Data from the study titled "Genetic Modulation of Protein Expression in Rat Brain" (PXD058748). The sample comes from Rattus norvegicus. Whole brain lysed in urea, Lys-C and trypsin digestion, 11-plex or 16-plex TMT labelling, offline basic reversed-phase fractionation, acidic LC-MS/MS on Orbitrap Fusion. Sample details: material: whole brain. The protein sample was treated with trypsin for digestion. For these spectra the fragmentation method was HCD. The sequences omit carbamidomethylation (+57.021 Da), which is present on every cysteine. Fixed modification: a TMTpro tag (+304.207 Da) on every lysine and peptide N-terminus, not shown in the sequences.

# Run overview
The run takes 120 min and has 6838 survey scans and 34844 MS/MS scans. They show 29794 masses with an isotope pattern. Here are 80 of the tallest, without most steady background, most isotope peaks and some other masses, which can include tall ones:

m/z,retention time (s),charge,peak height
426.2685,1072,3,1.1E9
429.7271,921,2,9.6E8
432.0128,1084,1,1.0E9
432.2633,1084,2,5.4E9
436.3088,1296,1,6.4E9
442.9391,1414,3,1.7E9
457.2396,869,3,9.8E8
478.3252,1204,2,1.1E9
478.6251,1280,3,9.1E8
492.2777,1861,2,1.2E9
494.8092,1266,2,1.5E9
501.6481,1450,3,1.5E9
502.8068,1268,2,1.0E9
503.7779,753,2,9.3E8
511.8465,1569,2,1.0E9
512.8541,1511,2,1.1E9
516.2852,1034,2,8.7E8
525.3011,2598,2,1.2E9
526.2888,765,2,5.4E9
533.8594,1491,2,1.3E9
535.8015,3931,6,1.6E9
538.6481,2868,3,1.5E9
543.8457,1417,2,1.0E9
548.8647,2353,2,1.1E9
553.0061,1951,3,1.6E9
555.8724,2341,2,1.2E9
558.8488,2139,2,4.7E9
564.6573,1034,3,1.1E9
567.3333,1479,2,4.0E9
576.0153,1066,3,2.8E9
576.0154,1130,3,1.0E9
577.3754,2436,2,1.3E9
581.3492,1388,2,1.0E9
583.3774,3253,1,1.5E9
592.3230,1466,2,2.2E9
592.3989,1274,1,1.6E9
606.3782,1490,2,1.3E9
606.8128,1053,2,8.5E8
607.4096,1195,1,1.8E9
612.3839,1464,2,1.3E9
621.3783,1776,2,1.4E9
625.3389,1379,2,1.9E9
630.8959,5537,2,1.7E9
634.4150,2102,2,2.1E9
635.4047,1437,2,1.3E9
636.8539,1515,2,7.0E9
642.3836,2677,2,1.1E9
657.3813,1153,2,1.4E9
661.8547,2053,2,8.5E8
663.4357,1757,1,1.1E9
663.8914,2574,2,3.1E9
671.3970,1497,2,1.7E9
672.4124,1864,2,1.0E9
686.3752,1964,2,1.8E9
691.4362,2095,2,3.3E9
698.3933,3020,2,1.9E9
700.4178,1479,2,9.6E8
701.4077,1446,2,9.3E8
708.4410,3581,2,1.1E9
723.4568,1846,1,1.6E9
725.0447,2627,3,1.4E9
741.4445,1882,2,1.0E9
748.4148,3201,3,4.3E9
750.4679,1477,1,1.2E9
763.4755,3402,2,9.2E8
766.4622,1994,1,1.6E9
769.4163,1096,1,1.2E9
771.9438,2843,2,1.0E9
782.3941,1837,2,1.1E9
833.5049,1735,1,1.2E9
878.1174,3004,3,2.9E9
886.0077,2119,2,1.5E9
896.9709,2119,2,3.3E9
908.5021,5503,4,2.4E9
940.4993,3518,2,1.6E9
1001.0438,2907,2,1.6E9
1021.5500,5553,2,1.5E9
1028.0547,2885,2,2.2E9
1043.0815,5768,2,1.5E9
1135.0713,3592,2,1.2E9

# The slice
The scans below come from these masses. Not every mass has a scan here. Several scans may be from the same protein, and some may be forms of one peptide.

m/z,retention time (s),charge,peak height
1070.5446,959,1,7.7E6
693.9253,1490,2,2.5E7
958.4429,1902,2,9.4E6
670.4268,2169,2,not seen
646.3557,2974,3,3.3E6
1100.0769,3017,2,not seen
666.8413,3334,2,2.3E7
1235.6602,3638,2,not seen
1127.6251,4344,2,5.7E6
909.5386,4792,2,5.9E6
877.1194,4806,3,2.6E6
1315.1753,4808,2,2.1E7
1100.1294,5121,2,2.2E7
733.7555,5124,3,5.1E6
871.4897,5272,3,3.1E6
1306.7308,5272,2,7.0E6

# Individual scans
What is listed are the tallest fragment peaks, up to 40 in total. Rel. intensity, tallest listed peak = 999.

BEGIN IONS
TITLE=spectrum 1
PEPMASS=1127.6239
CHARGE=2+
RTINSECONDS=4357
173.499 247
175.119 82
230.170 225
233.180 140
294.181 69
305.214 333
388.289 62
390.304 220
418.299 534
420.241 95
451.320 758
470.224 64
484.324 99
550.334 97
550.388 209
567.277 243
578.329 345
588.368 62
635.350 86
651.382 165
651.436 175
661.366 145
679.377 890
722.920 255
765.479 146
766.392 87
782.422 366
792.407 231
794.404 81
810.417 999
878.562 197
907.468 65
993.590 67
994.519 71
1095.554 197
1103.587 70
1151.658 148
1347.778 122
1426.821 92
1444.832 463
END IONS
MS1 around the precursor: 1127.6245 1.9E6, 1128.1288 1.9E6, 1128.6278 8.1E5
Fragment matches:
int(PPV) 294.181
tag ion 305.214
a1 390.304
b1 418.299
y1 451.320
int(PVGTD) 470.224
a2 550.334
y2 550.388
int(PPVGTD) 567.277
b2 578.329
a3 651.382
y3 651.436
b3-H2O 661.366
b3 679.377
y11++ 722.920
y4 765.479
a4 782.422
b4-H2O 792.407
b4 810.417
y5 878.562
b5 907.468
y6 993.590
b7 1103.587
y8 1151.658
y10 1347.778
y11-H2O 1426.821
y11 1444.832
Matches: {"LCTMPPVGTDLNTVK": "very strong, 99%"}

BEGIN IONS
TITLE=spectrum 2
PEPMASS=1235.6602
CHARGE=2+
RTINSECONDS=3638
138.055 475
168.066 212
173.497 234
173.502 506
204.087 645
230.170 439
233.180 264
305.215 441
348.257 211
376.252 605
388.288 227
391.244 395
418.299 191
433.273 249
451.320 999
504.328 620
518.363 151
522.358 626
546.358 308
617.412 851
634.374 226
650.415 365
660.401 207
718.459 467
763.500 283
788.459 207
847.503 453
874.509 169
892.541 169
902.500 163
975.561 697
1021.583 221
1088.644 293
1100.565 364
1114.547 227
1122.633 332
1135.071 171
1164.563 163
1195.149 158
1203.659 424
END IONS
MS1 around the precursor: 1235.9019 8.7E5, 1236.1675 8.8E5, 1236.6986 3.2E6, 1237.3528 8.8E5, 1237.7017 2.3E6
Fragment matches:
tag ion 305.215
a1 348.257
b1 376.252
b2 433.273
y1 451.320
a3 518.363
y2 522.358
b3 546.358
y3 650.415
b4 660.401
y4 763.500
b5 788.459
a6 874.509
y5 892.541
b6 902.500
y6 1021.583
b8-CH4SO 1100.565
y7 1122.633
b8 1164.563
prec-CH4SO++ 1203.659
Matches: {"AGLNQNM[+15.9949]DAITEELQAK": "very strong, 99%"}

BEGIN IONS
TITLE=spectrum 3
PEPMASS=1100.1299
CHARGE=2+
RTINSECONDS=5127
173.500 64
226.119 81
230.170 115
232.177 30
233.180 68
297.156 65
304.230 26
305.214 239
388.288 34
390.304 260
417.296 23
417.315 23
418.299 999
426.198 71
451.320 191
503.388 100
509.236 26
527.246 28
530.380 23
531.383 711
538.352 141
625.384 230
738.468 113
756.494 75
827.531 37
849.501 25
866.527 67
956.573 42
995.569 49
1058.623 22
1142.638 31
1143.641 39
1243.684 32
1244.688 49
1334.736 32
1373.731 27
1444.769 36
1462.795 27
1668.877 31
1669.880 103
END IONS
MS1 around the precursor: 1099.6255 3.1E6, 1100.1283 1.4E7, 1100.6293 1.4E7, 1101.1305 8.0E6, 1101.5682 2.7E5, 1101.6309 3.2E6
Fragment matches:
int(PQ) 226.119
int(PQA) 297.156
tag ion 305.214
a1 390.304
b1 418.299
int(PQAE) 426.198
y1 451.320
a2 503.388
int(PQAET) 527.246
b2 531.383
y2 538.352
y3 625.384
y4 738.468
b4 756.494
b5 827.531
y5-NH3 849.501
y5 866.527
b6 956.573
y6 995.569
y7 1142.638
y7 13C 1143.641
y8 1243.684
y8 13C 1244.688
b10-NH3 1444.769
y12 1668.877
Matches: {"LLPQAETFEQLSSK": "very strong, 99%"}

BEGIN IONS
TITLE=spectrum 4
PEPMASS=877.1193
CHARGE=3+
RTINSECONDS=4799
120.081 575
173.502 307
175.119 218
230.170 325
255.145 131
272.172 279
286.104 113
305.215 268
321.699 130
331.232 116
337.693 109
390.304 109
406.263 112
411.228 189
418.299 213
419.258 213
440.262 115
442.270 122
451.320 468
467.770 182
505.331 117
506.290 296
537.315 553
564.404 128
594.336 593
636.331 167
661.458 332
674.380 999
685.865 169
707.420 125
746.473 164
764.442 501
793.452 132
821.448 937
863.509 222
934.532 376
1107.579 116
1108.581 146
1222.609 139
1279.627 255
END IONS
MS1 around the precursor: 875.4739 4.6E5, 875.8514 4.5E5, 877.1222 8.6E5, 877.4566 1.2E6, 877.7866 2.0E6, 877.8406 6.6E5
Fragment matches:
immonium F 120.081
y1 175.119
y2-NH3 255.145
y2 272.172
tag ion 305.215
b1 419.258
y4 440.262
b2 506.290
y5 537.315
y6 594.336
b4 674.380
y7 707.420
y8 764.442
a5 793.452
b5 821.448
y9 863.509
b6 934.532
y11 1107.579
y11 13C 1108.581
y12 1222.609
y13 1279.627
Matches: {"NSPAFLSTDLGDEDVGLGPPAPR": "very strong, 99%"}

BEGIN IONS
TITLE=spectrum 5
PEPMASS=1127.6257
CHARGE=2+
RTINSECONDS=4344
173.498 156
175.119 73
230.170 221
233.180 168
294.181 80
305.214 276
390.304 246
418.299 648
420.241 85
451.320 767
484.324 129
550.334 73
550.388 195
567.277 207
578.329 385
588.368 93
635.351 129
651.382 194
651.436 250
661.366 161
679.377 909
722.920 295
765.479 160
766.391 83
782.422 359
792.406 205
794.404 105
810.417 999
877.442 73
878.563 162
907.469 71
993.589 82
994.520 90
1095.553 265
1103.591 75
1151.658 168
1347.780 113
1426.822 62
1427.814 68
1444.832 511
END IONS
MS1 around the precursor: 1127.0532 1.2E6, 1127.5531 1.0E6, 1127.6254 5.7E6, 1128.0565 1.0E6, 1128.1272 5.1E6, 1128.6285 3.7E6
The same precursor as scan 1 and at about the same time. The peaks in common include scan 1's y3, y4, y5, y6, y8, y10, y11 and y11++.
Fragment matches:
int(PPV) 294.181
tag ion 305.214
a1 390.304
b1 418.299
y1 451.320
a2 550.334
y2 550.388
int(PPVGTD) 567.277
b2 578.329
a3 651.382
y3 651.436
b3-H2O 661.366
b3 679.377
y11++ 722.920
y4 765.479
a4 782.422
b4-H2O 792.406
b4 810.417
y5 878.563
b5 907.469
y6 993.589
b7 1103.591
y8 1151.658
y10 1347.780
y11-H2O 1426.822
y11-NH3 1427.814
y11 1444.832
Matches: {"LCTMPPVGTDLNTVK": "very strong, 99%"}

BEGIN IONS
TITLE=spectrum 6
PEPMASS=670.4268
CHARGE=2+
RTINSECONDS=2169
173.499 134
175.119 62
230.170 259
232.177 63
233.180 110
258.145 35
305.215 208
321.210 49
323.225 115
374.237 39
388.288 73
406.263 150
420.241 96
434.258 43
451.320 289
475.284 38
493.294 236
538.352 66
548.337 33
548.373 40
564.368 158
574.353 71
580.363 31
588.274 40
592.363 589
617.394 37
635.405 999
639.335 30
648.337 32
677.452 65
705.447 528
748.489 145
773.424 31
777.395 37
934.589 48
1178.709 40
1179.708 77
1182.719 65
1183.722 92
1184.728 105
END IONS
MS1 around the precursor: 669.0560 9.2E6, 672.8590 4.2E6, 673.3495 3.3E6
Fragment matches:
tag ion 305.215
b1 406.263
y1 451.320
b2-H2O 475.284
b2 493.294
y2 538.352
a3 564.368
b3-H2O 574.353
b3 592.363
y3-H2O 617.394
y3 635.405
a4 677.452
b4 705.447
y4 748.489
y6 934.589
Matches: {"TSVIPSK": "very strong, 99%"}

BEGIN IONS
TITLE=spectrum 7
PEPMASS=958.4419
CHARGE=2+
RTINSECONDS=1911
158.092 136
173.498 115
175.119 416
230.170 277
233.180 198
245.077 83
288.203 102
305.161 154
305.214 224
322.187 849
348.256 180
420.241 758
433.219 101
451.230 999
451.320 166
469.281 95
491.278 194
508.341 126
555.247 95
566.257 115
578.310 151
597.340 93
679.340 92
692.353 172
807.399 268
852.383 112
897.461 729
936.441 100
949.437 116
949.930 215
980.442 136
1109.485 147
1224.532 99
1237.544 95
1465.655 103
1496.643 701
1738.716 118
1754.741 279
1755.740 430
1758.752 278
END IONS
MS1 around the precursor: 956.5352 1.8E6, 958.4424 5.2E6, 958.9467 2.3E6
Fragment matches:
y1-NH3 158.092
y1 175.119
int(DE) 245.077
y2-NH3 305.161
tag ion 305.214
y2 322.187
b1 420.241
y3-H2O 433.219
y3 451.230
b2 491.278
y4 566.257
b3 578.310
y5 679.340
b4 692.353
y6 807.399
b5 852.383
y7 936.441
prec-H2O++ 949.437
prec-NH3++ 949.930
b6 980.442
b7 1109.485
y9 1224.532
b8 1237.544
b10 1465.655
y12 1496.643
Matches: {"DASNCQEQLDEFR": "very strong, 99%"}

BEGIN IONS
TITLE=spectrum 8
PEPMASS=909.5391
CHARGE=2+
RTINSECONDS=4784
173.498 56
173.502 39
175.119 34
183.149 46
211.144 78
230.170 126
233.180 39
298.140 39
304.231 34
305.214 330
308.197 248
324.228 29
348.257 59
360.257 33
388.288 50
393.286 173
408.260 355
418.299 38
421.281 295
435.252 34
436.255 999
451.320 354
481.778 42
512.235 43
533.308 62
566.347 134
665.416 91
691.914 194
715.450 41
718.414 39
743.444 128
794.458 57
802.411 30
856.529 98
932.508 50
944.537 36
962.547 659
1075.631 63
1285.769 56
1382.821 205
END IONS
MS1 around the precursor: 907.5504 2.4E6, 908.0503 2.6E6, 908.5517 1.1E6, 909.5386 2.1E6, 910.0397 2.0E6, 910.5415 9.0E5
Fragment matches:
int(PL-CO) 183.149
int(PL) 211.144
int(PAE) 298.140
tag ion 305.214
int(PPL) 308.197
int(PLI) 324.228
a1 408.260
int(PPLI) 421.281
b1 436.255
y1 451.320
y6++ 481.778
int(PAEVD) 512.235
b2 533.308
y2 566.347
y3 665.416
y10++ 691.914
a4 715.450
b4 743.444
y4 794.458
b5 856.529
y6-H2O 944.537
y6 962.547
y7 1075.631
y9 1285.769
y10 1382.821
Matches: {"MPPLIPAEVDK": "very strong, 99%"}

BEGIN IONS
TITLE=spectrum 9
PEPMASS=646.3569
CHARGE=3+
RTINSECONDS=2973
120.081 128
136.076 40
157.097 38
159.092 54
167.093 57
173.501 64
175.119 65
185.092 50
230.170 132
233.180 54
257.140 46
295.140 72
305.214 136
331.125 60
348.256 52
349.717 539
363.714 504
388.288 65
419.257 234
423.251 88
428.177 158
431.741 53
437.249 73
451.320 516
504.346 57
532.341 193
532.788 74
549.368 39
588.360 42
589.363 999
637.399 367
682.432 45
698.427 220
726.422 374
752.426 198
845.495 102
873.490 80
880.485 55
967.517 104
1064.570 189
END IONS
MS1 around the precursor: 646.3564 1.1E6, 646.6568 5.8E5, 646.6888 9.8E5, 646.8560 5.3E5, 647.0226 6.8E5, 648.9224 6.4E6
Fragment matches:
immonium F 120.081
int(PS-CO) 157.097
immonium W 159.092
int(PS) 185.092
tag ion 305.214
int(SQD) 331.125
b4++ 363.714
b1 419.257
int(PSQD) 428.177
y4-H2O++ 431.741
b5++ 437.249
y1 451.320
a2 504.346
b2 532.341
y6++ 532.788
b3 589.363
y2 637.399
a4 698.427
b4 726.422
y3 752.426
a5 845.495
b5 873.490
y4 880.485
y5 967.517
y6 1064.570
Matches: {"NLGHFPSQDWK": "very strong, 99%"}

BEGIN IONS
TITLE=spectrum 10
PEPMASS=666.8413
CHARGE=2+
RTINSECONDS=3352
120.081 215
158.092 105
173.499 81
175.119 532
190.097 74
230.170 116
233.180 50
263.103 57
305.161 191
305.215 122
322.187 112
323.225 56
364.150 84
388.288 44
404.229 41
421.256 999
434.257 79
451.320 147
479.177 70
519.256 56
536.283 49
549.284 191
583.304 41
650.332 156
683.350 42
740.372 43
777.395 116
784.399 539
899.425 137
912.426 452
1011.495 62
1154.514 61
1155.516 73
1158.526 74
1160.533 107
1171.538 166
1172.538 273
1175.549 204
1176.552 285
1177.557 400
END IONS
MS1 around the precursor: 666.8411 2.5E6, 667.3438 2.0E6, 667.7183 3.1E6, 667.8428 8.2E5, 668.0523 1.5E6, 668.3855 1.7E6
Fragment matches:
immonium F 120.081
y1-NH3 158.092
y1 175.119
int(FD) 263.103
y2-NH3 305.161
tag ion 305.215
y2 322.187
int(DTF) 364.150
y3-NH3 404.229
y3 421.256
b1 434.257
int(DTFD) 479.177
y4-NH3 519.256
y4 536.283
b2 549.284
b3 650.332
y5 683.350
y6 784.399
y7 899.425
b5 912.426
b6 1011.495
Matches: {"EDTFDVFR": "very strong, 99%"}

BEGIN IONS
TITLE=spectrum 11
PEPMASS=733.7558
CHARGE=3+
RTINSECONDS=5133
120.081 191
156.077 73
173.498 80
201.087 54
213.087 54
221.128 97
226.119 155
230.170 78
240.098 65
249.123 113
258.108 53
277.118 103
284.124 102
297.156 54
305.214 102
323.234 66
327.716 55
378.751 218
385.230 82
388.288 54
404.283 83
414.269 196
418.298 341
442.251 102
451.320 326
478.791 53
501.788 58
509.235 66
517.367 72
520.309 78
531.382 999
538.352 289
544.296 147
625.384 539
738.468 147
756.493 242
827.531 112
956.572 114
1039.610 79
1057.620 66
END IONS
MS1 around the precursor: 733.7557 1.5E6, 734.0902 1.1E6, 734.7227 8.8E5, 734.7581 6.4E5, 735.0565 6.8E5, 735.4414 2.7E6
The same neutral mass as scan 3, at another charge and at about the same time. Recurring here: that scan's b2, b4, b5, b6, y1, y2, y3 and y4.
Fragment matches:
immonium F 120.081
int(AE) 201.087
int(TF-CO) 221.128
int(PQ) 226.119
int(EQ-H2O) 240.098
int(TF) 249.123
int(EQ) 258.108
int(FE) 277.118
int(PQA) 297.156
tag ion 305.214
b1 418.298
y1 451.320
b2 531.382
y2 538.352
y3 625.384
y4 738.468
b4 756.493
b5 827.531
b6 956.572
b7-H2O 1039.610
b7 1057.620
Matches: {"LLPQAETFEQLSSK": "very strong, 99%"}

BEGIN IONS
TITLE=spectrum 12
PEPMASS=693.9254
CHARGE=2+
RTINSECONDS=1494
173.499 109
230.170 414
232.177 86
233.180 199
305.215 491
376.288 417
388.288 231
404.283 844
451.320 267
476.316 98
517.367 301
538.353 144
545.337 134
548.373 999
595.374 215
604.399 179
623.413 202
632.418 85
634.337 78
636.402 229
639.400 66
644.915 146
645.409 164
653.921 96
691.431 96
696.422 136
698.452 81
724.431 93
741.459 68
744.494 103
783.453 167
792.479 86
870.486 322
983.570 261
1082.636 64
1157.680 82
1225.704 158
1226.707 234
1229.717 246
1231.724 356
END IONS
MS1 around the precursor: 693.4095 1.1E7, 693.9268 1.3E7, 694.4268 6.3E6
Fragment matches:
tag ion 305.215
a1 376.288
b1 404.283
y1 451.320
b2 517.367
y2 538.353
y3 595.374
b3 604.399
b4 691.431
y4 696.422
y5 783.453
b5 792.479
y6 870.486
y7 983.570
Matches: {"VISSTGSK": "very strong, 99%"}

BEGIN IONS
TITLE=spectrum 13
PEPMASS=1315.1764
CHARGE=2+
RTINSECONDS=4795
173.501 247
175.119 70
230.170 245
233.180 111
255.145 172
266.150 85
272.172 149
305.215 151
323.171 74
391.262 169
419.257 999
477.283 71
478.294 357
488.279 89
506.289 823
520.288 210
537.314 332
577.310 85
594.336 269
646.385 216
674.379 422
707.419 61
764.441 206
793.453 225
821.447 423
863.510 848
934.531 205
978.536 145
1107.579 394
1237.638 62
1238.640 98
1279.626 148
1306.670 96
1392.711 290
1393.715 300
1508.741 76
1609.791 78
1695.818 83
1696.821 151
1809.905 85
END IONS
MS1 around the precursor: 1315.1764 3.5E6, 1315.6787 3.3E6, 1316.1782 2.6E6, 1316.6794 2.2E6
The same neutral mass as scan 4, at another charge and at about the same time. Shared peaks include that scan's y2, y5, y6, y7, y8, y9, y11 and y13.
Fragment matches:
y1 175.119
y2-NH3 255.145
int(PPA) 266.150
y2 272.172
tag ion 305.215
int(GPPA) 323.171
a1 391.262
b1 419.257
a2 478.294
b2-H2O 488.279
b2 506.289
y5-NH3 520.288
y5 537.314
y6-NH3 577.310
y6 594.336
a4 646.385
b4 674.379
y7 707.419
y8 764.441
a5 793.453
b5 821.447
y9 863.510
b6 934.531
y10 978.536
y11 1107.579
b9 1237.638
y13 1279.626
prec-NH3++ 1306.670
y14 1392.711
y14 13C 1393.715
y17 1695.818
y17 13C 1696.821
Matches: {"NSPAFLSTDLGDEDVGLGPPAPR": "very strong, 99%"}

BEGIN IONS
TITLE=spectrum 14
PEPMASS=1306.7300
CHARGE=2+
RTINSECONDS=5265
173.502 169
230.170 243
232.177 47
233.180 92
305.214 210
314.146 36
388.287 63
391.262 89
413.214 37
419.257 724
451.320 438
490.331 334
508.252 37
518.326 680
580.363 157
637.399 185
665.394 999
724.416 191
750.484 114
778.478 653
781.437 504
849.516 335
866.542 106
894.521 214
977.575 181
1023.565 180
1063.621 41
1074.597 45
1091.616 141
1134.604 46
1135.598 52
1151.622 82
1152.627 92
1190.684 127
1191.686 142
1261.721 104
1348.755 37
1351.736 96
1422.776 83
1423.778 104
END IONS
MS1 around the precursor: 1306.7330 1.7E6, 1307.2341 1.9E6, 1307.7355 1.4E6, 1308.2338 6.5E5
Fragment matches:
tag ion 305.214
int(AQN) 314.146
a1 391.262
int(AQNV) 413.214
b1 419.257
y1 451.320
a2 490.331
b2 518.326
y2 580.363
a3 637.399
b3 665.394
y4 724.416
a4 750.484
b4 778.478
y5 781.437
b5 849.516
y6 894.521
b6 977.575
y7 1023.565
a7 1063.621
b7-NH3 1074.597
b7 1091.616
y8-NH3 1134.604
y8-NH3 13C 1135.598
y8 1151.622
y8 13C 1152.627
b8 1190.684
b8 13C 1191.686
b9 1261.721
b10 1348.755
y10 1351.736
y11 1422.776
y11 13C 1423.778
Matches: {"NVFIAQNVASLQELGGSEK": "very strong, 99%"}

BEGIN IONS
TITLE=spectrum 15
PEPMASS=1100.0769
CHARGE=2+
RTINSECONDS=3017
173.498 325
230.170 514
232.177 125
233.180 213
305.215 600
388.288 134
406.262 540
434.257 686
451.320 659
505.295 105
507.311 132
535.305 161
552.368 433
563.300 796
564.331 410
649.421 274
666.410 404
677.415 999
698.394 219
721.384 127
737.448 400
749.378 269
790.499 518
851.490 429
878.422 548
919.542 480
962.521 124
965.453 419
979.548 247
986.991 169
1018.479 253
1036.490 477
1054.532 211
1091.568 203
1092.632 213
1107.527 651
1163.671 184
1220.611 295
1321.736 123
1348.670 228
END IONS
Fragment matches:
tag ion 305.215
a1 406.262
b1 434.257
y1 451.320
a2 535.305
y2 552.368
b2 563.300
y3 666.410
a3 721.384
y4 737.448
b3 749.378
y5 851.490
b4 878.422
y6-NH3 962.521
b5 965.453
y6 979.548
b6-H2O 1018.479
b6 1036.490
prec-NH3++ 1091.568
y7 1092.632
b7 1107.527
y8 1163.671
b8 1220.611
y10 1321.736
b9 1348.670
Matches: {"EEWESAALQNANTK": "very strong, 99%"}

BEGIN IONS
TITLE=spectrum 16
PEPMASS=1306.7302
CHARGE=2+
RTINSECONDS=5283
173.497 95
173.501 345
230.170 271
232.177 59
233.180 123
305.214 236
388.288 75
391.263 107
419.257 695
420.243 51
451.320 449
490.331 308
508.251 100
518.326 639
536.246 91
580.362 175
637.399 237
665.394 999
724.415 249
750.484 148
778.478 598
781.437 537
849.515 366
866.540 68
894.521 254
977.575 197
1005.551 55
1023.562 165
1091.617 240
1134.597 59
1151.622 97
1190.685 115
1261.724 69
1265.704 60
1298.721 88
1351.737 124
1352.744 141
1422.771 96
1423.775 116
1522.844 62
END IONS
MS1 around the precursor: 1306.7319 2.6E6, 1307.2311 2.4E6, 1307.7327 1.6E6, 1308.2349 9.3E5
The same precursor as scan 14 and at about the same time. Recurring here: that scan's y2, y4, y5, y6, y7, y8, y10 and y11.
Fragment matches:
tag ion 305.214
a1 391.263
b1 419.257
y1 451.320
a2 490.331
b2 518.326
y2 580.362
a3 637.399
b3 665.394
y4 724.415
a4 750.484
b4 778.478
y5 781.437
b5 849.515
y6 894.521
b6 977.575
y7-H2O 1005.551
y7 1023.562
b7 1091.617
y8-NH3 1134.597
y8 1151.622
b8 1190.685
b9 1261.724
y10 1351.737
y10 13C 1352.744
y11 1422.771
y11 13C 1423.775
Matches: {"NVFIAQNVASLQELGGSEK": "very strong, 99%"}

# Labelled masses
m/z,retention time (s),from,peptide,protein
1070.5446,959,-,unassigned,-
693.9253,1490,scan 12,VISSTGSK,Macf1
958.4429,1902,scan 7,DASNCQEQLDEFR,Macf1
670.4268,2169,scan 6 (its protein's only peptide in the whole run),TSVIPSK,Lemd3 (rests on one peptide)
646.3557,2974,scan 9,NLGHFPSQDWK,Sugp2
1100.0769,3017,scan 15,EEWESAALQNANTK,Ubr4
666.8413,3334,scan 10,EDTFDVFR,Sugp2
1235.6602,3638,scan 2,AGLNQNM[+15.9949]DAITEELQAK,Macf1
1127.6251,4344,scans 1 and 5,LCTMPPVGTDLNTVK,Macf1
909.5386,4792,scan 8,MPPLIPAEVDK,Macf1
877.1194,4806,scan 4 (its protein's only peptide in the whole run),NSPAFLSTDLGDEDVGLGPPAPR,Shank2 (or a close relative) (rests on one peptide)
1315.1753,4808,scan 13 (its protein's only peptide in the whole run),NSPAFLSTDLGDEDVGLGPPAPR,Shank2 (or a close relative) (rests on one peptide)
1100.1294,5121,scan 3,LLPQAETFEQLSSK,Macf1
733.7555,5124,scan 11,LLPQAETFEQLSSK,Macf1
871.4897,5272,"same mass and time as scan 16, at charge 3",NVFIAQNVASLQELGGSEK,Ubr4
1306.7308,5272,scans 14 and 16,NVFIAQNVASLQELGGSEK,Ubr4

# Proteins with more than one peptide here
- Scans 1, 2, 3, 5, 7, 8, 11 and 12: 6 peptides of Microtubule-actin cross-linking factor 1 (Macf1, D3ZHV2). These scans cover residues 2152-2165, 2254-2266, 2923-2939, 3958-3968, 4178-4192 and 5303-5310 of its 5430 residues.
- Scans 9 and 10: 2 peptides of Splicing factor, arginine/serine-rich 14 (Predicted) (Sugp2, A6KA71). These scans cover residues 124-134 and 1047-1054 of its 1068 residues.
- Scans 14, 15 and 16: 2 peptides of E3 ubiquitin-protein ligase UBR4 (Ubr4, Q2TL32). These scans cover residues 237-255 and 4913-4926 of its 5194 residues.